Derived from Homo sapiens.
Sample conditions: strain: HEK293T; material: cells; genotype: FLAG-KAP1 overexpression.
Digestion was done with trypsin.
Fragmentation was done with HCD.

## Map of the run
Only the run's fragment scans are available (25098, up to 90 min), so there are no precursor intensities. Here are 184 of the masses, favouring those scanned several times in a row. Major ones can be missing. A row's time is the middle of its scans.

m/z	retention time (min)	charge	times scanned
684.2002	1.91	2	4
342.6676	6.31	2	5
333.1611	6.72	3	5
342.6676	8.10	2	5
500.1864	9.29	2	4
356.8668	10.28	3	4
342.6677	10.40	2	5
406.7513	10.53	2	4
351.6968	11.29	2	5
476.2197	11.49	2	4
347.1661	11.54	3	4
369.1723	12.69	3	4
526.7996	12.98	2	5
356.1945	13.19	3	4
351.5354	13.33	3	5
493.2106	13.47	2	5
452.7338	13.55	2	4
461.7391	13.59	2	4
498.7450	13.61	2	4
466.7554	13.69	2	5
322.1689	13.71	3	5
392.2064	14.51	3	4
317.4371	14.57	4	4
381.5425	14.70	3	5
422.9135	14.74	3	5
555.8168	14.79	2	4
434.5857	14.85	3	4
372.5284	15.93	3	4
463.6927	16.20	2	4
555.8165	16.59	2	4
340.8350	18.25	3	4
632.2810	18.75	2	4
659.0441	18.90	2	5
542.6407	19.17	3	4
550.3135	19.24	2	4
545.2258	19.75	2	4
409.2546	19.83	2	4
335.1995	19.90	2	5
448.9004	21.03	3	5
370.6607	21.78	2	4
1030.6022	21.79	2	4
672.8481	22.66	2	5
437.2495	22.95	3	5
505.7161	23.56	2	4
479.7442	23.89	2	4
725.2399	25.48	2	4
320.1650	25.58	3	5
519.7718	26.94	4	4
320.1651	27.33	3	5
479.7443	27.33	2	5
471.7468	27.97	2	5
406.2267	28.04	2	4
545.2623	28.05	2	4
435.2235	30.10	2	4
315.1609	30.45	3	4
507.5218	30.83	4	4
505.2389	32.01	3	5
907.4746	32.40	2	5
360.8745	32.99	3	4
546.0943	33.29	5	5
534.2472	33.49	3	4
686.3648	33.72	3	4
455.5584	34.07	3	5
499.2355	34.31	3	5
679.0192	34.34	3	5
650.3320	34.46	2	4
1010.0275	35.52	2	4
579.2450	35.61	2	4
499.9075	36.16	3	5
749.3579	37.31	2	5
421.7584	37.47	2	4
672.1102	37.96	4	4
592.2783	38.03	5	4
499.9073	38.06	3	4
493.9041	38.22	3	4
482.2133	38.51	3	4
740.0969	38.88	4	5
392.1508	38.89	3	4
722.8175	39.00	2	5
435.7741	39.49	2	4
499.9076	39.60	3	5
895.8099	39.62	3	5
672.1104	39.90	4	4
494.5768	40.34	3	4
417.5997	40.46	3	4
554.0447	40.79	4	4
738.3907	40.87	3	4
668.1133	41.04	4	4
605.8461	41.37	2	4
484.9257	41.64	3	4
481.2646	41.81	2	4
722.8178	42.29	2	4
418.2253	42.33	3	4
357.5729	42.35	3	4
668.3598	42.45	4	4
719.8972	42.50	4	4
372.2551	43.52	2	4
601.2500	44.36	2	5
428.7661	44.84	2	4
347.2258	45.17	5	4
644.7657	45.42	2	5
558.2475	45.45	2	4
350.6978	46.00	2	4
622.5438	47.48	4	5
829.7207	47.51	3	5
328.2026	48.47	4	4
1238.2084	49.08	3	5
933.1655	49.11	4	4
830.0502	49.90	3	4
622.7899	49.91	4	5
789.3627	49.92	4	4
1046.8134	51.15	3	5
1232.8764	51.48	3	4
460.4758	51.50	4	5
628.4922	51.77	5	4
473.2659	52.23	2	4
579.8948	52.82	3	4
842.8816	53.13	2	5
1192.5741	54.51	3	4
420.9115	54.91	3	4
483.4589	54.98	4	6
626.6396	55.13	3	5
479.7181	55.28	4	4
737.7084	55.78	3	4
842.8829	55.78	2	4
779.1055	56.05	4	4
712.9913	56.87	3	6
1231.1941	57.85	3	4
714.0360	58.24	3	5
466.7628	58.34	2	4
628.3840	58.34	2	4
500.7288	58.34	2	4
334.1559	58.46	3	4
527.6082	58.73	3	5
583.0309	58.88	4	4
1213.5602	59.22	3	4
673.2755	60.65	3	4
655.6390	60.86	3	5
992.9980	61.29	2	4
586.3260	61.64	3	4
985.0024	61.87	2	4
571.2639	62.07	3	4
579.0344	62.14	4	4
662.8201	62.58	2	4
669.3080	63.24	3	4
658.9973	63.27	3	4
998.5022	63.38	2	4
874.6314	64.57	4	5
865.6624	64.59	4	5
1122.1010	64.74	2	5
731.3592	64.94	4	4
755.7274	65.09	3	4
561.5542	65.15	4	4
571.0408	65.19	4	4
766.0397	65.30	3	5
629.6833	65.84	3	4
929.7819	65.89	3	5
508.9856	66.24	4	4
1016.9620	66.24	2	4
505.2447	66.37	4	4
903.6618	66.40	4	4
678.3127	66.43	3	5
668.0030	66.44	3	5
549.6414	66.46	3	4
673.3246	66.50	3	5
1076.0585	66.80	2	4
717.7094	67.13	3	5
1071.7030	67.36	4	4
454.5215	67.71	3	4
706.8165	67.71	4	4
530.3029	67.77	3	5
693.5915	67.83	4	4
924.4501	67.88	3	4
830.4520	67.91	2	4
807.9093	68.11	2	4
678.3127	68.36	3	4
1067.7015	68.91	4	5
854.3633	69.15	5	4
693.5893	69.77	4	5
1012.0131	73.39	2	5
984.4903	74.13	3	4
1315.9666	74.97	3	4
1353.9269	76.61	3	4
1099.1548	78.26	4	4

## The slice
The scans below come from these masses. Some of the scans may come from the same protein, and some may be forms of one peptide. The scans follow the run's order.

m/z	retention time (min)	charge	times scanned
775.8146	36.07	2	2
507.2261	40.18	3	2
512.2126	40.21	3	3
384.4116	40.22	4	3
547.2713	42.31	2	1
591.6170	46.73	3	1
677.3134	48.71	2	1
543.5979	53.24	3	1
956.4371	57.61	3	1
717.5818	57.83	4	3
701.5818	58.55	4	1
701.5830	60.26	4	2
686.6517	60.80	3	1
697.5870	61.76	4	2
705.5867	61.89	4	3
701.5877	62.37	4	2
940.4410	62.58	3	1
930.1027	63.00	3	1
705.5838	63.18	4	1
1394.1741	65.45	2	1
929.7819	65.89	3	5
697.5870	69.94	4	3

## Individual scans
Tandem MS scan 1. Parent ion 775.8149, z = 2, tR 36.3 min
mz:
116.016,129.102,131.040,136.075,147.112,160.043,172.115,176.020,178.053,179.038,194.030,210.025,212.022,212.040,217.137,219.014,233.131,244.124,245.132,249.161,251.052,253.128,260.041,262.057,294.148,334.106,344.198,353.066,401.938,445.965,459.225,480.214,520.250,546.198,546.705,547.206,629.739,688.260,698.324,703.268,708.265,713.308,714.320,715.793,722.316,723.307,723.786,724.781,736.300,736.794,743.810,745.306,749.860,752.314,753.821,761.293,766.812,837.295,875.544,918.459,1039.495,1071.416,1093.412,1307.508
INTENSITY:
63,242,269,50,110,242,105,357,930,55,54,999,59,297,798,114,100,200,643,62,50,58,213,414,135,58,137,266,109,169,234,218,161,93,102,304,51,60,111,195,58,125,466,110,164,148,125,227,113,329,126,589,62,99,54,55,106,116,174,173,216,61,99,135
ID: MIVDPVEPHGEM[Oxidation]K + an iron(III) ion in place of three protons (+52.911 Da) (site open)
Assignment confidence: 90%
Other contenders: nothing close
Fragment matches: {"147.112": "y1", "294.148": "y2", "480.214": "y4", "714.320": "y6", "1039.495": "y9", "520.250": "y9^2+", "245.132": "b2", "344.198": "b3", "708.265": "b6", "837.295": "b7", "1071.416": "b9", "129.102": "y1-H2O", "217.137": "a2", "743.810": "p-CH4SO^2+", "766.812": "p-H2O^2+", "334.106": "int(GEM[Oxidation])"}

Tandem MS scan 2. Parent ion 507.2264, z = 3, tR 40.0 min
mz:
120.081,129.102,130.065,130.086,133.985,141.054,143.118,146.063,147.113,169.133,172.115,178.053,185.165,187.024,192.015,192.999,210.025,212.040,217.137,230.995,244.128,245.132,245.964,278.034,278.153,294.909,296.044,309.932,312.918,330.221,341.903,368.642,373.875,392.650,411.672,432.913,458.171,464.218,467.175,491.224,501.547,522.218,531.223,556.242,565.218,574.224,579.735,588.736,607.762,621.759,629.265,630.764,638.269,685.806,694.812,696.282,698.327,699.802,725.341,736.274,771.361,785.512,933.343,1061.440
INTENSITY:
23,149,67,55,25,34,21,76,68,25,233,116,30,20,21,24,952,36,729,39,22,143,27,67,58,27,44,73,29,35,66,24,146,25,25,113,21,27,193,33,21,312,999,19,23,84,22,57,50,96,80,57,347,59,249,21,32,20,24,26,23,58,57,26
ID: MIVDPVEPHGEMK with a potassium ion in place of a proton (+37.956 Da) (unlocalised)
Assignment confidence: 90%
Other contenders: nothing close
Fragment matches: {"147.113": "y1", "278.153": "y2", "464.218": "y4", "698.327": "y6", "1061.440": "y9", "531.223": "y9^2+", "588.736": "y10^2+", "638.269": "y11^2+", "694.812": "y12^2+", "245.132": "b2", "621.759": "b11^2+", "129.102": "y1-H2O", "130.086": "y1-NH3", "522.218": "y9-H2O^2+", "579.735": "y10-H2O^2+", "629.265": "y11-H2O^2+", "685.806": "y12-H2O^2+", "217.137": "a2", "501.547": "p-NH3^3+"}

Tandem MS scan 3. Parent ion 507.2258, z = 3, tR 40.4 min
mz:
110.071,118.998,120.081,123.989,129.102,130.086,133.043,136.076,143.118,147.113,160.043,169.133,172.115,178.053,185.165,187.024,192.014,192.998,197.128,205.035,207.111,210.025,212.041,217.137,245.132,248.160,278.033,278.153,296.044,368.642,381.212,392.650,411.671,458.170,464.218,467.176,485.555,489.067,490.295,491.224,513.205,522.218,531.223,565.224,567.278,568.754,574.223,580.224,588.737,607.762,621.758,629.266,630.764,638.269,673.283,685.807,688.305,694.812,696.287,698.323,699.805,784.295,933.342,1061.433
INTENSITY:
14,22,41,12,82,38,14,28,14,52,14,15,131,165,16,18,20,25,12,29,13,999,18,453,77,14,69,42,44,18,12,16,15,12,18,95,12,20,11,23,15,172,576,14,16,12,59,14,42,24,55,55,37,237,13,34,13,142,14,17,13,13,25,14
The same precursor as scan 2 and at about the same time. A modification may sit on another residue here, which would move the fragments between the two sites. Recurring here: that scan's y2, y4, y6, y9, y9^2+, y10^2+, y11^2+ and y12^2+.
ID: MIVDPVEPHGEMK plus a calcium ion in place of two protons (+37.947 Da), site not determined
Assignment confidence: 90%
Other contenders: nothing close
Fragment matches: {"147.113": "y1", "278.153": "y2", "464.218": "y4", "698.323": "y6", "1061.433": "y9", "531.223": "y9^2+", "588.737": "y10^2+", "638.269": "y11^2+", "694.812": "y12^2+", "245.132": "b2", "621.758": "b11^2+", "129.102": "y1-H2O", "130.086": "y1-NH3", "522.218": "y9-H2O^2+", "580.224": "y10-NH3^2+", "629.266": "y11-H2O^2+", "685.807": "y12-H2O^2+", "217.137": "a2", "169.133": "int(PV-CO)", "197.128": "int(PV)", "110.071": "imm. H"}

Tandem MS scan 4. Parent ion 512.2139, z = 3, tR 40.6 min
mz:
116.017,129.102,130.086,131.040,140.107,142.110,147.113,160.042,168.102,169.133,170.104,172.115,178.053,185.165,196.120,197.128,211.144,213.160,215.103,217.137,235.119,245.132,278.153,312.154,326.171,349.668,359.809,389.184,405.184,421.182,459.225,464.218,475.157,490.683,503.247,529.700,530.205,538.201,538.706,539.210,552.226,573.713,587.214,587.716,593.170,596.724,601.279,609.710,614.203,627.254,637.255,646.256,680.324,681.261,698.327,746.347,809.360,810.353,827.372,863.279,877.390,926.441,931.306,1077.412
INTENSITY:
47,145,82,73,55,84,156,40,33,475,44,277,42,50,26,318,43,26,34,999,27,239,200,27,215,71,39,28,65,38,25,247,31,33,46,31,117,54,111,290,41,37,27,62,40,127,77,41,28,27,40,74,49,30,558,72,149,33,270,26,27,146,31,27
ID: unknown

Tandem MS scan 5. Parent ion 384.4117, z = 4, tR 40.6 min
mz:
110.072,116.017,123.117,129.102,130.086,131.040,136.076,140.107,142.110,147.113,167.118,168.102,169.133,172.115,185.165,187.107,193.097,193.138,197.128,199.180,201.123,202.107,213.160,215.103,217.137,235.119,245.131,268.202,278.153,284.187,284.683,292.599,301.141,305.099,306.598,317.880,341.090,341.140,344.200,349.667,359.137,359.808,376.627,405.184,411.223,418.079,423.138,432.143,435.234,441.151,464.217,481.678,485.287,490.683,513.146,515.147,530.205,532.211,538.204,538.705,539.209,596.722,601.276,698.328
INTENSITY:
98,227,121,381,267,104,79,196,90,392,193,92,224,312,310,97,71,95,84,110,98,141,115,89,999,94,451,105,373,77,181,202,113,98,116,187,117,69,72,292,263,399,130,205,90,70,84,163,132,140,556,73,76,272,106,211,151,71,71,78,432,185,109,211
Relative to scan 1, the neutral mass is about 16.00 Da lighter. Recurring here: that scan's b2, b3 and y1. Shifted by that mass: scan 1's y2 to 278.153, y4 to 464.217, y6 to 698.328.
ID: MIVDPVEPHGEMK + an iron(III) ion in place of three protons (+52.911 Da) (site open)
Assignment confidence: 90%
Other contenders: nothing close
Fragment matches: {"147.113": "y1", "278.153": "y2", "464.217": "y4", "601.276": "y5", "301.141": "y5^2+", "698.328": "y6", "349.667": "y6^2+", "538.705": "y9^2+", "245.131": "b2", "344.200": "b3", "129.102": "y1-H2O", "130.086": "y1-NH3", "217.137": "a2", "411.223": "int(VDPV)", "110.072": "imm. H"}

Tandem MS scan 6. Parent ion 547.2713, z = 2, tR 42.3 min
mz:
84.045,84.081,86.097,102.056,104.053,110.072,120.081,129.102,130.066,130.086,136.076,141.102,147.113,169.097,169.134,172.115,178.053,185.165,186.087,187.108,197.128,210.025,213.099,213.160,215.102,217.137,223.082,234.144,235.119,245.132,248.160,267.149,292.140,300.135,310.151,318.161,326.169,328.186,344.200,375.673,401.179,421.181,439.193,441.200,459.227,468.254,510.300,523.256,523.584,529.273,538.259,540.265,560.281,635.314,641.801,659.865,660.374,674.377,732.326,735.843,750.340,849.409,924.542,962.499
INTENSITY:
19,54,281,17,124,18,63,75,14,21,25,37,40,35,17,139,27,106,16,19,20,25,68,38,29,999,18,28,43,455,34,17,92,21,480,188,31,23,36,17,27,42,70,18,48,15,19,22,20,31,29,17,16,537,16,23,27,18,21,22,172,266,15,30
Relative to scan 3, this peptide measures about 426.13 Da lighter. Shared peaks include that scan's b2. Shifted by that mass, divided by the ion's charge: that scan's y9 to 635.314 (y6 here), y9^2+ to 318.161 (y6^2+ here), y10^2+ to 375.673 (y7^2+ here).
ID: MIVDPVEPHG
Assignment confidence: 99%
Other contenders: nothing close
Fragment matches: {"213.099": "y2", "310.151": "y3", "439.193": "y4", "538.259": "y5", "635.314": "y6", "318.161": "y6^2+", "750.340": "y7", "375.673": "y7^2+", "849.409": "y8", "962.499": "y9", "245.132": "b2", "344.200": "b3", "459.227": "b4", "292.140": "y3-H2O", "421.181": "y4-H2O", "732.326": "y7-H2O", "217.137": "a2", "169.134": "int(PV-CO)", "185.165": "int(IV-CO)", "187.108": "int(VD-CO)", "197.128": "int(PV)", "213.160": "int(IV)", "215.102": "int(VD)", "235.119": "int(PH)", "326.169": "int(PVE)", "328.186": "int(IVD)", "441.200": "int(DPVE)", "560.281": "int(PVEPH)", "84.045": "imm. E-H2O", "86.097": "imm. L/I", "102.056": "imm. E", "104.053": "imm. M", "110.072": "imm. H"}

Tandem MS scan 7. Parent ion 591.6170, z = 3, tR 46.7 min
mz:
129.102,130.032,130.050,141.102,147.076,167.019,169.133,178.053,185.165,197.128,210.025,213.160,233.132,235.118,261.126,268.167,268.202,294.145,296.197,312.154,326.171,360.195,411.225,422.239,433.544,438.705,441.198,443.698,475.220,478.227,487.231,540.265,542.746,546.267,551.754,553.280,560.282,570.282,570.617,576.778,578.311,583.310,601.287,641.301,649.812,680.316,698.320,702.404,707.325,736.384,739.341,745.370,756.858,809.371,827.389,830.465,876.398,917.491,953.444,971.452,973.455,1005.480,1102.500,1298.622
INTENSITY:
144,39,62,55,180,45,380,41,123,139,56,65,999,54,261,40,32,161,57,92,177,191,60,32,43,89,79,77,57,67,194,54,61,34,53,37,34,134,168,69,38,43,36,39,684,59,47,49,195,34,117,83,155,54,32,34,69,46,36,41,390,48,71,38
ID: M[Oxidation]IVDPVEPHGEMKFQ
Assignment confidence: 99%
Other contenders: nothing close
Fragment matches: {"147.076": "y1", "294.145": "y2", "422.239": "y3", "553.280": "y4", "739.341": "y6", "876.398": "y7", "438.705": "y7^2+", "973.455": "y8", "487.231": "y8^2+", "1102.500": "y9", "551.754": "y9^2+", "601.287": "y10^2+", "1298.622": "y11", "649.812": "y11^2+", "707.325": "y12^2+", "756.858": "y13^2+", "261.126": "b2", "360.195": "b3", "475.220": "b4", "546.267": "b10^2+", "130.050": "y1-NH3", "478.227": "y8-H2O^2+", "542.746": "y9-H2O^2+", "641.301": "y11-NH3^2+", "698.320": "y12-H2O^2+", "197.128": "b2-CH4SO", "296.197": "b3-CH4SO", "411.225": "b4-CH4SO", "736.384": "b7-CH4SO", "233.132": "a2", "570.282": "p-CH4SO^3+", "185.165": "int(IV-CO)", "213.160": "int(IV)", "235.118": "int(PH)", "312.154": "int(VDP)", "326.171": "int(PVE)", "441.198": "int(DPVE)", "560.282": "int(PVEPH)", "680.316": "int(PHGEMK)", "570.617": "p-CH4SO^3+ iso1"}

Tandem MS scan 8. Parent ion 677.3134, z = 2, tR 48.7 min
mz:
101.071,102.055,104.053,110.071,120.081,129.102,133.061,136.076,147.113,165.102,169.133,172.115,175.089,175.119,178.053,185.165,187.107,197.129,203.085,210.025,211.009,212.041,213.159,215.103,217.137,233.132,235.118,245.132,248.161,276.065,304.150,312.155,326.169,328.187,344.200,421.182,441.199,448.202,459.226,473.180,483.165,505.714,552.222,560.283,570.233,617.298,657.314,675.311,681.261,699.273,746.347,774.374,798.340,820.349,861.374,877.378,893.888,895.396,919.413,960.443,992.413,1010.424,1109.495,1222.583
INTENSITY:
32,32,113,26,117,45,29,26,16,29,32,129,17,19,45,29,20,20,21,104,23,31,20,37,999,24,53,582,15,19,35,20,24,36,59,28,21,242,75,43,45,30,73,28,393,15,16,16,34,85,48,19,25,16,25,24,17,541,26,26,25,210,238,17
Compared with scan 6, the neutral mass is about 260.08 Da heavier. The peaks in common include scan 6's b2, b3 and b4. Moved by the same mass: that scan's y2 to 473.180 (y4 here), y3 to 570.233 (y5 here), y4 to 699.273 (y6 here), y5 to 798.340 (y7 here), y6 to 895.396 (y8 here).
ID: MIVDPVEPHGEM
Assignment confidence: 99%
Other contenders: nothing close
Fragment matches: {"473.180": "y4", "570.233": "y5", "699.273": "y6", "798.340": "y7", "895.396": "y8", "448.202": "y8^2+", "1010.424": "y9", "505.714": "y9^2+", "1109.495": "y10", "1222.583": "y11", "245.132": "b2", "344.200": "b3", "459.226": "b4", "552.222": "y5-H2O", "681.261": "y6-H2O", "877.378": "y8-H2O", "992.413": "y9-H2O", "217.137": "a2", "169.133": "int(PV-CO)", "185.165": "int(IV-CO)", "187.107": "int(VD-CO)", "197.129": "int(PV)", "213.159": "int(IV)", "215.103": "int(VD)", "235.118": "int(PH)", "312.155": "int(VDP)", "326.169": "int(PVE)", "328.187": "int(IVD)", "421.182": "int(EPHG)", "441.199": "int(DPVE)", "560.283": "int(PVEPH)", "102.055": "imm. E", "104.053": "imm. M", "110.071": "imm. H"}

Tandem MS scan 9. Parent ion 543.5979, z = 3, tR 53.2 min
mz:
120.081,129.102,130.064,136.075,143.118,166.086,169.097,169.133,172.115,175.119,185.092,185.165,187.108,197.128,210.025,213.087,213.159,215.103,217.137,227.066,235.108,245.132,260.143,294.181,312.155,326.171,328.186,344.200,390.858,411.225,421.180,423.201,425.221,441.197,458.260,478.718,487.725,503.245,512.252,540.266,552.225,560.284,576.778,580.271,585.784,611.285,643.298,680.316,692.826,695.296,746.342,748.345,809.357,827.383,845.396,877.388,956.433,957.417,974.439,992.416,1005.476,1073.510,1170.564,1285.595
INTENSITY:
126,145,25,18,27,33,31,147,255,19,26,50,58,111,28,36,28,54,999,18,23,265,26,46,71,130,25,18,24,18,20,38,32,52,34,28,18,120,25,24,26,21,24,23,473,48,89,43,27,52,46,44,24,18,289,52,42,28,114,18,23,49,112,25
Compared with scan 8, the neutral mass is about 275.16 Da heavier. The peaks in common include scan 8's b2 and b3. Shifted by that mass: that scan's y4 to 748.345 (y6 here), y5 to 845.396 (y7 here), y6 to 974.439 (y8 here), y7 to 1073.510 (y9 here), y8 to 1170.564 (y10 here).
ID: MIVDPVEPHGEMKF
Assignment confidence: 99%
Other contenders: nothing close
Fragment matches: {"166.086": "y1", "294.181": "y2", "425.221": "y3", "611.285": "y5", "748.345": "y6", "845.396": "y7", "423.201": "y7^2+", "974.439": "y8", "487.725": "y8^2+", "1073.510": "y9", "1170.564": "y10", "585.784": "y10^2+", "1285.595": "y11", "643.298": "y11^2+", "692.826": "y12^2+", "245.132": "b2", "344.200": "b3", "827.383": "y7-H2O", "956.433": "y8-H2O", "957.417": "y8-NH3", "478.718": "y8-H2O^2+", "576.778": "y10-H2O^2+", "217.137": "a2", "169.133": "int(PV-CO)", "185.092": "int(DP-CO)", "185.165": "int(IV-CO)", "187.108": "int(VD-CO)", "197.128": "int(PV)", "213.087": "int(DP)", "213.159": "int(IV)", "215.103": "int(VD)", "260.143": "int(MK)", "312.155": "int(VDP)", "326.171": "int(PVE)", "328.186": "int(IVD)", "411.225": "int(VDPV)", "421.180": "int(EPHG)", "441.197": "int(DPVE)", "552.225": "int(PHGEM)", "560.284": "int(PVEPH)", "680.316": "int(PHGEMK)", "120.081": "imm. F"}

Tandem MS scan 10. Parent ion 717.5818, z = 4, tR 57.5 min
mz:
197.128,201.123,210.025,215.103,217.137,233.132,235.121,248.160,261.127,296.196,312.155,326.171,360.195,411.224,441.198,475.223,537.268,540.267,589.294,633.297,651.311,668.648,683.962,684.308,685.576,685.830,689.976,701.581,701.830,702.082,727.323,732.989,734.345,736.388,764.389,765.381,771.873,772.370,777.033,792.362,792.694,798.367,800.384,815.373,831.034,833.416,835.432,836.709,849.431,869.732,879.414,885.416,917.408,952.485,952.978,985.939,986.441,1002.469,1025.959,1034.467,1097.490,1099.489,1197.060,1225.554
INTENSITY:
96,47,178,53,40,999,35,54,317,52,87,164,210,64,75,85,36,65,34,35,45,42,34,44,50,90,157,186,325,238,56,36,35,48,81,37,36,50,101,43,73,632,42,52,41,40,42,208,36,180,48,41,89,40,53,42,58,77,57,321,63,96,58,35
ID: M[Oxidation]IVDPVEPHGEMKFQWDLNAWT[Phospho]K
Assignment confidence: 25%
Other contenders: another sequence or form (prob. 75%)
Fragment matches: {"917.408": "y14^2+", "985.939": "y15^2+", "1034.467": "y16^2+", "689.976": "y16^3+", "732.989": "y17^3+", "1197.060": "y19^2+", "798.367": "y19^3+", "836.709": "y20^3+", "869.732": "y21^3+", "261.127": "b2", "360.195": "b3", "475.223": "b4", "800.384": "b7", "815.373": "y12-H2O^2+", "1025.959": "y16-NH3^2+", "197.128": "b2-CH4SO", "296.196": "b3-CH4SO", "411.224": "b4-CH4SO", "736.388": "b7-CH4SO", "879.414": "b8-H2O", "537.268": "b10-H2O^2+", "233.132": "a2", "701.581": "p-CH4SO^4+", "215.103": "int(VD)", "235.121": "int(PH)", "312.155": "int(VDP)", "326.171": "int(PVE)", "441.198": "int(DPVE)", "701.830": "p-CH4SO^4+ iso1", "702.082": "p-CH4SO^4+ iso2", "986.441": "y15^2+ iso1"}

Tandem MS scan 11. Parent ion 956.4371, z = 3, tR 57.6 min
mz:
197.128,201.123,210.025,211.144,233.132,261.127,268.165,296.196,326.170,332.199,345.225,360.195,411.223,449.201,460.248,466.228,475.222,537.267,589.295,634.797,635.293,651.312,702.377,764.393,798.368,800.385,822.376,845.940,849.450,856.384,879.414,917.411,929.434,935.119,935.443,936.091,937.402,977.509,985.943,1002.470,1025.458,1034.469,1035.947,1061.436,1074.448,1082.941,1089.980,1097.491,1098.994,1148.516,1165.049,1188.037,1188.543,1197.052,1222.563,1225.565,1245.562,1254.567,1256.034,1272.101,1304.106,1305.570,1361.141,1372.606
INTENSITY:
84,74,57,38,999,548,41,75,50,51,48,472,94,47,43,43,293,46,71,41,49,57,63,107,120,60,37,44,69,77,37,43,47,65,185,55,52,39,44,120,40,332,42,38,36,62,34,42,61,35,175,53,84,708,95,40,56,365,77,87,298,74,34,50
Against scan 7, the neutral mass is about 1094.46 Da heavier. Shared peaks include scan 7's b2, b3 and b4. Shifted by that mass, divided by the ion's charge: that scan's y7^2+ to 985.943 (y15^2+ here), y8^2+ to 1034.469 (y16^2+ here), y9^2+ to 1098.994 (y17^2+ here), y10^2+ to 1148.516 (y18^2+ here), y11^2+ to 1197.052 (y19^2+ here).
ID: M[Oxidation]IVDPVEPHGEMKFQWDLNAWT[Phospho]K
Assignment confidence: 75%
Other contenders: another sequence or form (prob. 25%)
Fragment matches: {"917.411": "y14^2+", "985.943": "y15^2+", "1034.469": "y16^2+", "1098.994": "y17^2+", "1148.516": "y18^2+", "1197.052": "y19^2+", "1254.567": "y20^2+", "1304.106": "y21^2+", "261.127": "b2", "360.195": "b3", "475.222": "b4", "800.385": "b7", "1025.458": "y16-H2O^2+", "1089.980": "y17-H2O^2+", "1188.037": "y19-H2O^2+", "1188.543": "y19-NH3^2+", "1245.562": "y20-H2O^2+", "197.128": "b2-CH4SO", "296.196": "b3-CH4SO", "879.414": "b8-H2O", "537.267": "b10-H2O^2+", "233.132": "a2", "332.199": "a3", "326.170": "int(PVE)"}

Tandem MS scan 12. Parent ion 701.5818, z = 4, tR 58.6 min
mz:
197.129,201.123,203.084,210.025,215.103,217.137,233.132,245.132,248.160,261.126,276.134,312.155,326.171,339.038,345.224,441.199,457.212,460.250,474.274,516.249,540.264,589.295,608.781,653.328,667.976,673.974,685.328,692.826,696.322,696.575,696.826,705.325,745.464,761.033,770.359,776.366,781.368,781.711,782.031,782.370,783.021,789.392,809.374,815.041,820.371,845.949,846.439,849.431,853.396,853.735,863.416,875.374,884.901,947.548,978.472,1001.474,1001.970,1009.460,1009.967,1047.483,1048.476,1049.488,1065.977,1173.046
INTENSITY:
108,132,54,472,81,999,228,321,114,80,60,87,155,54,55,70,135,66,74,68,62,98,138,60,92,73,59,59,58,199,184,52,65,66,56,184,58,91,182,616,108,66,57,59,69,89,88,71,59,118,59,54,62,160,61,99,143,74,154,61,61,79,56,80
ID: unknown

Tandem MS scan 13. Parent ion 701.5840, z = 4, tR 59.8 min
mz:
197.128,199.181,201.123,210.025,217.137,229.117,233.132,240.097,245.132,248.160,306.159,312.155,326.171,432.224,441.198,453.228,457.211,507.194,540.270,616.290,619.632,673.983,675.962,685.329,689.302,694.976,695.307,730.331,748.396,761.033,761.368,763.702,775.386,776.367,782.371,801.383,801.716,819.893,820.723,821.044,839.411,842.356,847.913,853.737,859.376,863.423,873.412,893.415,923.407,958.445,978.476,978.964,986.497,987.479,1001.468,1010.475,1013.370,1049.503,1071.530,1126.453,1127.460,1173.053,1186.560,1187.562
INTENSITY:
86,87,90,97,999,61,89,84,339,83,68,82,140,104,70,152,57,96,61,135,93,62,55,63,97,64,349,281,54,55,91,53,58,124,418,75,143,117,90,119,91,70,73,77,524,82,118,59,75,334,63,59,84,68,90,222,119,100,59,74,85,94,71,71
ID: MIVDPVEPHGEM[Oxidation]KFQWDLNAW[Oxidation]TK
Assignment confidence: 35%
Other contenders: another sequence or form (prob. 65%)
Fragment matches: {"248.160": "y2", "748.396": "y6", "863.423": "y7", "1049.503": "y8", "893.415": "y14^2+", "1010.475": "y16^2+", "673.983": "y16^3+", "1173.053": "y19^2+", "782.371": "y19^3+", "853.737": "y21^3+", "245.132": "b2", "432.224": "y3-H2O", "978.476": "y16-CH4SO^2+", "1001.468": "y16-H2O^2+", "1186.560": "b11-H2O", "217.137": "a2", "312.155": "int(VDP)", "326.171": "int(PVE)", "441.198": "int(DPVE)", "1187.562": "b11-H2O iso1"}

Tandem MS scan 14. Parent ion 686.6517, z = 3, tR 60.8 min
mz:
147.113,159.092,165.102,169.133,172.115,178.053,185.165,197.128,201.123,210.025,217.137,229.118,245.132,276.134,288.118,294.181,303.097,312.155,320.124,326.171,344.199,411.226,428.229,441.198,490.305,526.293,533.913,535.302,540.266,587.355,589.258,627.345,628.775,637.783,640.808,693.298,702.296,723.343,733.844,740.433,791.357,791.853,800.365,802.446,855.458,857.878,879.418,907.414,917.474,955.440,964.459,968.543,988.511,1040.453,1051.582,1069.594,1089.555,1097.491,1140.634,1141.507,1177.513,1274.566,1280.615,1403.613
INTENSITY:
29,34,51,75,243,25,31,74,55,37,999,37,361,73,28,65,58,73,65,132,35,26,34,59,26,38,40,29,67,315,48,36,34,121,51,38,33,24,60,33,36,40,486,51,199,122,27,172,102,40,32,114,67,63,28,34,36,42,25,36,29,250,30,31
Relative to scan 9, the neutral mass is about 429.16 Da heavier. Shared peaks include scan 9's b2 and b3. Moved by the same mass, divided by the ion's charge: that scan's y2 to 723.343 (y5 here), y5 to 1040.453 (y8 here), y6 to 1177.513 (y9 here), y7 to 1274.566 (y10 here), y7^2+ to 637.783 (y10^2+ here).
ID: MIVDPVEPHGEMKFQWD
Assignment confidence: 99%
Other contenders: nothing close
Fragment matches: {"320.124": "y2", "723.343": "y5", "1040.453": "y8", "1177.513": "y9", "589.258": "y9^2+", "1274.566": "y10", "637.783": "y10^2+", "1403.613": "y11", "702.296": "y11^2+", "800.365": "y13^2+", "857.878": "y14^2+", "907.414": "y15^2+", "245.132": "b2", "344.199": "b3", "628.775": "y10-H2O^2+", "693.298": "y11-H2O^2+", "791.357": "y13-H2O^2+", "791.853": "y13-NH3^2+", "955.440": "y16-NH3^2+", "217.137": "a2", "169.133": "int(PV-CO)", "197.128": "int(PV)", "201.123": "int(VE-CO)", "229.118": "int(VE)", "276.134": "int(FQ)", "312.155": "int(VDP)", "326.171": "int(PVE)", "411.226": "int(VDPV)", "441.198": "int(DPVE)", "159.092": "imm. W"}

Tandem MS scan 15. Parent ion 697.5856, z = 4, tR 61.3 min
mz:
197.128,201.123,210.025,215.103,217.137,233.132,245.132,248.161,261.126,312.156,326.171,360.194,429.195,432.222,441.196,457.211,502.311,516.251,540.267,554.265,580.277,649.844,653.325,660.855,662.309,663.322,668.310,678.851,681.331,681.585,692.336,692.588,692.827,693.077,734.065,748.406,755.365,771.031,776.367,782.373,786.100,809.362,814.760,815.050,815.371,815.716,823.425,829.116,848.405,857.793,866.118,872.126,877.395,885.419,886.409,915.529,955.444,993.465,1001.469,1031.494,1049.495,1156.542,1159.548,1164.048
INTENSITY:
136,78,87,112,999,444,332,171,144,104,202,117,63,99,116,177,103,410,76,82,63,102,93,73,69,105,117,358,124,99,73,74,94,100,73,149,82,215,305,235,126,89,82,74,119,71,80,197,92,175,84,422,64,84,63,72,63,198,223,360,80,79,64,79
ID: MIVDPVEPHGEMKFQWDLNAW[Oxidation]TK
Assignment confidence: 35%
Other contenders: another sequence or form (prob. 65%)
Fragment matches: {"248.161": "y2", "748.406": "y6", "432.222": "y7^2+", "1049.495": "y8", "885.419": "y14^2+", "815.371": "y20^3+", "848.405": "y21^3+", "245.132": "b2", "668.310": "b12^2+", "580.277": "b15^3+", "1031.494": "y8-H2O", "516.251": "y8-H2O^2+", "1159.548": "y9-H2O", "993.465": "y16-H2O^2+", "1156.542": "y19-NH3^2+", "217.137": "a2", "693.077": "p-H2O^4+", "312.156": "int(VDP)", "326.171": "int(PVE)", "441.196": "int(DPVE)"}

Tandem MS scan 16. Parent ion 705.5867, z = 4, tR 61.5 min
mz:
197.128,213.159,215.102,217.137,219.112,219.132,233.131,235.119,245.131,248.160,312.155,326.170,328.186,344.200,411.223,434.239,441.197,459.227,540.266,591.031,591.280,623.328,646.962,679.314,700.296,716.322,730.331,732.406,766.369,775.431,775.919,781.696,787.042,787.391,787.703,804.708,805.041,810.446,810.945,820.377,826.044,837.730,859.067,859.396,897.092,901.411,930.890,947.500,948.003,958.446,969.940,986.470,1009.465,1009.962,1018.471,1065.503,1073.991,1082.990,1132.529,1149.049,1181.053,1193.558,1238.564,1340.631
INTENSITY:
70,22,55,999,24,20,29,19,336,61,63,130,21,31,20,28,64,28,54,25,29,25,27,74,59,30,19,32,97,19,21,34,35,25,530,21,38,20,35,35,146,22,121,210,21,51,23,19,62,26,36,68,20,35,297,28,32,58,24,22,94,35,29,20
Compared with scan 14, this peptide measures about 761.38 Da heavier. Recurring here: that scan's b2 and b3. Shifted by that mass, divided by the ion's charge: scan 14's y9^2+ to 969.940 (y15^2+ here), y10^2+ to 1018.471 (y16^2+ here), y11^2+ to 1082.990 (y17^2+ here), y13^2+ to 1181.053 (y19^2+ here), y14^2+ to 1238.564 (y20^2+ here).
ID: MIVDPVEPHGEM[Oxidation]KFQW[Dioxidation]DLNAWTK
Assignment confidence: 85%
Other contenders: another sequence or form (prob. 15%)
Fragment matches: {"248.160": "y2", "434.239": "y3", "732.406": "y6", "1065.503": "y8", "1193.558": "y9", "1340.631": "y10", "901.411": "y14^2+", "969.940": "y15^2+", "646.962": "y15^3+", "1018.471": "y16^2+", "679.314": "y16^3+", "1082.990": "y17^2+", "1132.529": "y18^2+", "1181.053": "y19^2+", "787.703": "y19^3+", "1238.564": "y20^2+", "826.044": "y20^3+", "859.067": "y21^3+", "245.131": "b2", "344.200": "b3", "459.227": "b4", "986.470": "y16-CH4SO^2+", "1009.465": "y16-H2O^2+", "1009.962": "y16-NH3^2+", "1073.991": "y17-H2O^2+", "1149.049": "y19-CH4SO^2+", "217.137": "a2", "197.128": "int(PV)", "213.159": "int(IV)", "215.102": "int(VD)", "235.119": "int(PH)", "312.155": "int(VDP)", "326.170": "int(PVE)", "328.186": "int(IVD)", "411.223": "int(VDPV)", "441.197": "int(DPVE)", "859.396": "y21^3+ iso1"}

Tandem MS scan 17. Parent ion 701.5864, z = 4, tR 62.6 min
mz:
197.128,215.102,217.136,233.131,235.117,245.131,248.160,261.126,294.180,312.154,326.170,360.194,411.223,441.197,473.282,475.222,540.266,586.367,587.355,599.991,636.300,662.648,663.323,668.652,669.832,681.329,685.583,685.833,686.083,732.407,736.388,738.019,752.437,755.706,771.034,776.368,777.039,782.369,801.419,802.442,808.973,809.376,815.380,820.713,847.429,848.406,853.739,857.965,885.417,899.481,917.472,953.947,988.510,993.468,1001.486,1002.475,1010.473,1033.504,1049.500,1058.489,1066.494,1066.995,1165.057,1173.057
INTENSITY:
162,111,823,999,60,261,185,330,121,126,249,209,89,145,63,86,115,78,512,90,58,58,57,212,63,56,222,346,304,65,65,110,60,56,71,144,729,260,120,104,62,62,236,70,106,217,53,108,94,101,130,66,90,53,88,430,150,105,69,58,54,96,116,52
Compared with scan 7, the neutral mass is about 1030.49 Da heavier. Recurring here: that scan's b2, b3 and b4. Shifted by that mass, divided by the ion's charge: that scan's y7^2+ to 953.947 (y15^2+ here), y8^2+ to 1002.475 (y16^2+ here), y9^2+ to 1066.995 (y17^2+ here), y11^2+ to 1165.057 (y19^2+ here).
ID: M[Oxidation]IVDPVEPHGEM[Oxidation]KFQWDLNAWTK
Assignment confidence: 98%
Other contenders: nothing close
Fragment matches: {"248.160": "y2", "732.407": "y6", "847.429": "y7", "1033.504": "y8", "885.417": "y14^2+", "953.947": "y15^2+", "636.300": "y15^3+", "1002.475": "y16^2+", "668.652": "y16^3+", "1066.995": "y17^2+", "1165.057": "y19^2+", "777.039": "y19^3+", "815.380": "y20^3+", "848.406": "y21^3+", "261.126": "b2", "360.194": "b3", "475.222": "b4", "993.468": "y16-H2O^2+", "1058.489": "y17-NH3^2+", "197.128": "b2-CH4SO", "411.223": "b4-CH4SO", "736.388": "b7-CH4SO", "782.369": "b7-H2O", "233.131": "a2", "685.583": "p-CH4SO^4+", "215.102": "int(VD)", "235.117": "int(PH)", "312.154": "int(VDP)", "326.170": "int(PVE)", "441.197": "int(DPVE)", "685.833": "p-CH4SO^4+ iso1", "686.083": "p-CH4SO^4+ iso2"}

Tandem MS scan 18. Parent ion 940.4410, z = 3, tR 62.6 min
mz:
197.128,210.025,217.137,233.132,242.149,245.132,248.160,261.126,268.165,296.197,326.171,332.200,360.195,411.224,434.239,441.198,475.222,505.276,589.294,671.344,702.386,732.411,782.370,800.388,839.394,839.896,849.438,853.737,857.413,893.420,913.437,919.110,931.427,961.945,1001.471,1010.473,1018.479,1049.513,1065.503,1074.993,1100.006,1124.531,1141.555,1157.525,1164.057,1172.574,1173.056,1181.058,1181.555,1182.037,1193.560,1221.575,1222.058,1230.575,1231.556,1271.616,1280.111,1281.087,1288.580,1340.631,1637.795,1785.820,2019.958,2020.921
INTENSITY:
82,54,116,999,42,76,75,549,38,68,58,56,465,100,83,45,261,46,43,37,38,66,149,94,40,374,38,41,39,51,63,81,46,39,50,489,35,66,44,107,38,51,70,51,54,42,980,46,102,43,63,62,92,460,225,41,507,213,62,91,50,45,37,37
Same neutral mass as scan 16, at another charge. A modification may sit on another residue here, which would move the fragments between the two sites. Shared peaks include scan 16's y2, y3, y6, y8, y9 and y10.
ID: M[Oxidation]IVDPVEPHGEMKFQW[Dioxidation]DLNAWTK
Assignment confidence: 85%
Other contenders: another sequence or form (prob. 15%)
Fragment matches: {"248.160": "y2", "434.239": "y3", "505.276": "y4", "732.411": "y6", "1065.503": "y8", "1193.560": "y9", "1340.631": "y10", "1785.820": "y14", "893.420": "y14^2+", "961.945": "y15^2+", "2019.958": "y16", "1010.473": "y16^2+", "1074.993": "y17^2+", "1124.531": "y18^2+", "1173.056": "y19^2+", "1230.575": "y20^2+", "1280.111": "y21^2+", "853.737": "y21^3+", "261.126": "b2", "360.195": "b3", "475.222": "b4", "671.344": "b6", "800.388": "b7", "1001.471": "y16-H2O^2+", "1164.057": "y19-H2O^2+", "1221.575": "y20-H2O^2+", "1222.058": "y20-NH3^2+", "197.128": "b2-CH4SO", "296.197": "b3-CH4SO", "411.224": "b4-CH4SO", "782.370": "b7-H2O", "233.132": "a2", "332.200": "a3", "919.110": "p-CH4SO^3+", "326.171": "int(PVE)", "441.198": "int(DPVE)"}

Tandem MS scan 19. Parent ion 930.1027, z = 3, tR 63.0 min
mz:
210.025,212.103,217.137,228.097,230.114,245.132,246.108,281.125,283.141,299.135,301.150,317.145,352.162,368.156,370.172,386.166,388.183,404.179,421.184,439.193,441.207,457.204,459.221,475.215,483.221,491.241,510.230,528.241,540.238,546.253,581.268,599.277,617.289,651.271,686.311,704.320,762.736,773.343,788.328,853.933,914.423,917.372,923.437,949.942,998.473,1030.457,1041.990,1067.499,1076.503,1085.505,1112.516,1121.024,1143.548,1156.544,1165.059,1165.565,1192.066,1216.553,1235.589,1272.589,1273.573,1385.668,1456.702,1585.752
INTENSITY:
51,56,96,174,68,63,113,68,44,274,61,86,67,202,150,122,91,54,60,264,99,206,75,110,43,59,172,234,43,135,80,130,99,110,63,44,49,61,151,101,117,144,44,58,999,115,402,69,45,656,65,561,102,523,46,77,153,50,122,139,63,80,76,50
ID: not identified

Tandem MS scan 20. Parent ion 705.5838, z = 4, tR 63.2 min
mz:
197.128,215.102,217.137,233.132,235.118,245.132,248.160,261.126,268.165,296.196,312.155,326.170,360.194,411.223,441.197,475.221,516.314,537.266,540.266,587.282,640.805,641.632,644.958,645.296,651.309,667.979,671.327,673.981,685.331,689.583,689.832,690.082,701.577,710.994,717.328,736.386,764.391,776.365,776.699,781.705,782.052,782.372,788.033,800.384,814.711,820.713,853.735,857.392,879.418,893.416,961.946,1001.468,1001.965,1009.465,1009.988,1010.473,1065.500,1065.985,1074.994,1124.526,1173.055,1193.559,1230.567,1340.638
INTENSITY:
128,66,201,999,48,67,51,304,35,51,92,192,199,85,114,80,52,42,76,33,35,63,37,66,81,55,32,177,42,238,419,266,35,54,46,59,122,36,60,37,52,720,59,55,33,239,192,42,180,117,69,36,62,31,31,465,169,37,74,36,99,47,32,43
The same neutral mass as scan 18, at another charge. A modification may sit on another residue here, which would move the fragments between the two sites. Shared peaks include scan 18's y14^2+, y15^2+, y16^2+, y17^2+, y18^2+, y19^2+, y20^2+ and y21^3+.
ID: M[Oxidation]IVDPVEPHGEMKFQWDLNAW[Dioxidation]TK
Assignment confidence: 85%
Other contenders: another sequence or form (prob. 15%)
Fragment matches: {"248.160": "y2", "537.266": "y4", "651.309": "y5", "764.391": "y6", "879.418": "y7", "1065.500": "y8", "1193.559": "y9", "893.416": "y14^2+", "961.946": "y15^2+", "641.632": "y15^3+", "1010.473": "y16^2+", "673.981": "y16^3+", "1074.994": "y17^2+", "1124.526": "y18^2+", "1173.055": "y19^2+", "782.372": "y19^3+", "1230.567": "y20^2+", "820.713": "y20^3+", "853.735": "y21^3+", "261.126": "b2", "360.194": "b3", "475.221": "b4", "800.384": "b7", "1001.468": "y16-H2O^2+", "1001.965": "y16-NH3^2+", "1065.985": "y17-H2O^2+", "197.128": "b2-CH4SO", "296.196": "b3-CH4SO", "411.223": "b4-CH4SO", "736.386": "b7-CH4SO", "233.132": "a2", "689.583": "p-CH4SO^4+", "215.102": "int(VD)", "235.118": "int(PH)", "312.155": "int(VDP)", "326.170": "int(PVE)", "441.197": "int(DPVE)", "689.832": "p-CH4SO^4+ iso1", "690.082": "p-CH4SO^4+ iso2"}

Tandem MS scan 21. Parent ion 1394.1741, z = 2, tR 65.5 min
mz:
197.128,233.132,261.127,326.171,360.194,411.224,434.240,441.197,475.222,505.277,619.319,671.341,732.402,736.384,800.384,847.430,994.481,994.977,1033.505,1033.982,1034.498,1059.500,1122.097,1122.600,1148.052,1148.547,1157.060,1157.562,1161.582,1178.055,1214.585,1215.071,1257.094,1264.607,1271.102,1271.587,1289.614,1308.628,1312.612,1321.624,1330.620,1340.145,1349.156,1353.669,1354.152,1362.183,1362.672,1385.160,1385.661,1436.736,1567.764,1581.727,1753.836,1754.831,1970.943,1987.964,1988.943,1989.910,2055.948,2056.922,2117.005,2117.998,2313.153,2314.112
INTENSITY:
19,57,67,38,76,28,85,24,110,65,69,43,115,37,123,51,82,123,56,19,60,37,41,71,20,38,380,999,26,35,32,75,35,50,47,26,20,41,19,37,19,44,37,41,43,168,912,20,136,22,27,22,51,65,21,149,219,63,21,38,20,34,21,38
Against scan 17, the neutral mass is about 15.98 Da lighter. Shared peaks include scan 17's b2, b3, b4, y6, y7 and y8. Moved by the same mass, divided by the ion's charge: scan 17's y16^2+ to 994.481, y19^2+ to 1157.060.
ID: M[Oxidation]IVDPVEPHGEMKFQWDLNAWTK
Assignment confidence: 99%
Other contenders: nothing close
Fragment matches: {"434.240": "y3", "505.277": "y4", "619.319": "y5", "732.402": "y6", "847.430": "y7", "1033.505": "y8", "1161.582": "y9", "1308.628": "y10", "1436.736": "y11", "1567.764": "y12", "1753.836": "y14", "1987.964": "y16", "994.481": "y16^2+", "2117.005": "y17", "2313.153": "y19", "1157.060": "y19^2+", "1214.585": "y20^2+", "261.127": "b2", "360.194": "b3", "475.222": "b4", "671.341": "b6", "800.384": "b7", "1034.498": "b9", "1754.831": "b15", "2055.948": "b17", "1970.943": "y16-NH3", "1148.052": "y19-H2O^2+", "1148.547": "y19-NH3^2+", "197.128": "b2-CH4SO", "411.224": "b4-CH4SO", "736.384": "b7-CH4SO", "1312.612": "b22-NH3^2+", "233.132": "a2", "1385.160": "p-H2O^2+", "1385.661": "p-NH3^2+", "326.171": "int(PVE)", "441.197": "int(DPVE)", "994.977": "y16^2+ iso1", "1157.562": "y19^2+ iso1", "2117.998": "y17 iso1"}

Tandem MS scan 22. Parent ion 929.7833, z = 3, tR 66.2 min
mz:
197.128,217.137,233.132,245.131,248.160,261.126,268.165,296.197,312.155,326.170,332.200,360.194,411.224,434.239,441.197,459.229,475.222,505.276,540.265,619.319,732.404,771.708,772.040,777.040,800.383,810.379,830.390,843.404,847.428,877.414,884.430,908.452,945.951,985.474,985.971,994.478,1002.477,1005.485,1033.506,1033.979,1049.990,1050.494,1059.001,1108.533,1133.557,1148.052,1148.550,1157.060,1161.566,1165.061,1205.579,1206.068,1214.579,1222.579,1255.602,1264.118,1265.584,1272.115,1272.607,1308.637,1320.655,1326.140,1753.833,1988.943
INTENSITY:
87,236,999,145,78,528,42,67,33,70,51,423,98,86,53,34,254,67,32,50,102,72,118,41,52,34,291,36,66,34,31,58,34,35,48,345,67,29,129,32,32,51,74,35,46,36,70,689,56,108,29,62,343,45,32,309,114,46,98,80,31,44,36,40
Same neutral mass as scan 21, at another charge. The peaks in common include scan 21's y7, y8, y9, y10, y14, y16^2+, y19^2+ and y20^2+.
ID: M[Oxidation]IVDPVEPHGEMKFQWDLNAWTK
Assignment confidence: 99%
Other contenders: nothing close
Fragment matches: {"248.160": "y2", "434.239": "y3", "505.276": "y4", "619.319": "y5", "732.404": "y6", "847.428": "y7", "1033.506": "y8", "1161.566": "y9", "1308.637": "y10", "1753.833": "y14", "877.414": "y14^2+", "945.951": "y15^2+", "994.478": "y16^2+", "1059.001": "y17^2+", "1108.533": "y18^2+", "1157.060": "y19^2+", "1214.579": "y20^2+", "1320.655": "y22^2+", "261.126": "b2", "360.194": "b3", "475.222": "b4", "800.383": "b7", "985.474": "y16-H2O^2+", "985.971": "y16-NH3^2+", "1049.990": "y17-H2O^2+", "1050.494": "y17-NH3^2+", "1148.052": "y19-H2O^2+", "1148.550": "y19-NH3^2+", "1206.068": "y20-NH3^2+", "1255.602": "y21-NH3^2+", "197.128": "b2-CH4SO", "296.197": "b3-CH4SO", "411.224": "b4-CH4SO", "233.132": "a2", "332.200": "a3", "908.452": "p-CH4SO^3+", "312.155": "int(VDP)", "326.170": "int(PVE)", "441.197": "int(DPVE)"}

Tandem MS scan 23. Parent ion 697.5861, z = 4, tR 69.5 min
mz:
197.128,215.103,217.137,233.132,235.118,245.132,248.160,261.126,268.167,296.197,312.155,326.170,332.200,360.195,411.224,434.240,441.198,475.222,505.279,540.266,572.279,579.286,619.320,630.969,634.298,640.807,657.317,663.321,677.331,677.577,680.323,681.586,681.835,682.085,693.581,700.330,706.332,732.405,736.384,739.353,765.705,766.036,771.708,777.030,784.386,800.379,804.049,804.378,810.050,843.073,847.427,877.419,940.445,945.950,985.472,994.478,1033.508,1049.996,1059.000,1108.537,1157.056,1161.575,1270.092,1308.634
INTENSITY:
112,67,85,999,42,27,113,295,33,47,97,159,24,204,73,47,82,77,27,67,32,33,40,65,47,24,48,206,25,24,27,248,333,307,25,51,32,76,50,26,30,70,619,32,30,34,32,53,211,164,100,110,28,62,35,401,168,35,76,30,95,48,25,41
The same neutral mass as scan 22, in a different charge state, but 3 min later. The peaks in common include scan 22's y9, y10, y14^2+, y15^2+, y16^2+, y17^2+, y18^2+ and y19^2+.
ID: M[Oxidation]IVDPVEPHGEMKFQWDLNAWTK
Assignment confidence: 99%
Other contenders: nothing close
Fragment matches: {"248.160": "y2", "434.240": "y3", "505.279": "y4", "619.320": "y5", "732.405": "y6", "847.427": "y7", "1033.508": "y8", "1161.575": "y9", "1308.634": "y10", "784.386": "y12^2+", "877.419": "y14^2+", "945.950": "y15^2+", "630.969": "y15^3+", "994.478": "y16^2+", "663.321": "y16^3+", "1059.000": "y17^2+", "706.332": "y17^3+", "1108.537": "y18^2+", "739.353": "y18^3+", "1157.056": "y19^2+", "771.708": "y19^3+", "810.050": "y20^3+", "843.073": "y21^3+", "261.126": "b2", "360.195": "b3", "475.222": "b4", "572.279": "b5", "800.379": "b7", "985.472": "y16-H2O^2+", "1049.996": "y17-H2O^2+", "197.128": "b2-CH4SO", "296.197": "b3-CH4SO", "411.224": "b4-CH4SO", "736.384": "b7-CH4SO", "233.132": "a2", "332.200": "a3", "681.586": "p-CH4SO^4+", "215.103": "int(VD)", "235.118": "int(PH)", "312.155": "int(VDP)", "326.170": "int(PVE)", "441.198": "int(DPVE)", "680.323": "int(PHGEMK)", "681.835": "p-CH4SO^4+ iso1", "682.085": "p-CH4SO^4+ iso2"}

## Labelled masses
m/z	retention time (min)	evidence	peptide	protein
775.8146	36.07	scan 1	MIVDPVEPHGEM[Oxidation]K plus an iron(III) ion in place of three protons (+52.911 Da), site not determined	TRIM28
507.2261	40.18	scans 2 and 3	MIVDPVEPHGEMK with a calcium ion in place of two protons (+37.947 Da); the site is not settled	TRIM28
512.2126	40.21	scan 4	unknown	-
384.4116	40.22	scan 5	MIVDPVEPHGEMK plus an iron(III) ion in place of three protons (+52.911 Da), site not determined	TRIM28
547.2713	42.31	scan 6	MIVDPVEPHG	TRIM28
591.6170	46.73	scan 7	M[Oxidation]IVDPVEPHGEMKFQ	TRIM28
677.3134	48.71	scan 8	MIVDPVEPHGEM	TRIM28
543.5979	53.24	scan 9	MIVDPVEPHGEMKF	TRIM28
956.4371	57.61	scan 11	M[Oxidation]IVDPVEPHGEMKFQWDLNAWT[Phospho]K (uncertain)	TRIM28, if the peptide is right
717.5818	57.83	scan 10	M[Oxidation]IVDPVEPHGEMKFQWDLNAWT[Phospho]K (only a guess)	TRIM28, if the peptide is right
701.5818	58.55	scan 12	unknown	-
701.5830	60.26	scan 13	MIVDPVEPHGEM[Oxidation]KFQWDLNAW[Oxidation]TK (only a guess)	TRIM28, if the peptide is right
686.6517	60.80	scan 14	MIVDPVEPHGEMKFQWD	TRIM28
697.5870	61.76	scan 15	MIVDPVEPHGEMKFQWDLNAW[Oxidation]TK (only a guess)	TRIM28, if the peptide is right
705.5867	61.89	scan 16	MIVDPVEPHGEM[Oxidation]KFQW[Dioxidation]DLNAWTK	TRIM28
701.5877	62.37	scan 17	M[Oxidation]IVDPVEPHGEM[Oxidation]KFQWDLNAWTK	TRIM28
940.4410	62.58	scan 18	M[Oxidation]IVDPVEPHGEMKFQW[Dioxidation]DLNAWTK	TRIM28
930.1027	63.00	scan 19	unknown	-
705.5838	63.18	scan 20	M[Oxidation]IVDPVEPHGEMKFQWDLNAW[Dioxidation]TK	TRIM28
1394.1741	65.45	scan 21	M[Oxidation]IVDPVEPHGEMKFQWDLNAWTK	TRIM28
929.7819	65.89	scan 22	M[Oxidation]IVDPVEPHGEMKFQWDLNAWTK	TRIM28
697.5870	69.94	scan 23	M[Oxidation]IVDPVEPHGEMKFQWDLNAWTK	TRIM28

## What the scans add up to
- Scans 1, 2, 3, 5, 6, 7, 8, 9, 14, 16, 17, 18, 20, 21, 22 and 23: 7 peptides of Transcription intermediary factor 1-beta (TRIM28, Q13263). These scans cover residues 378-400 of its 835 residues. Scans 10, 11, 13 and 15 may belong here too.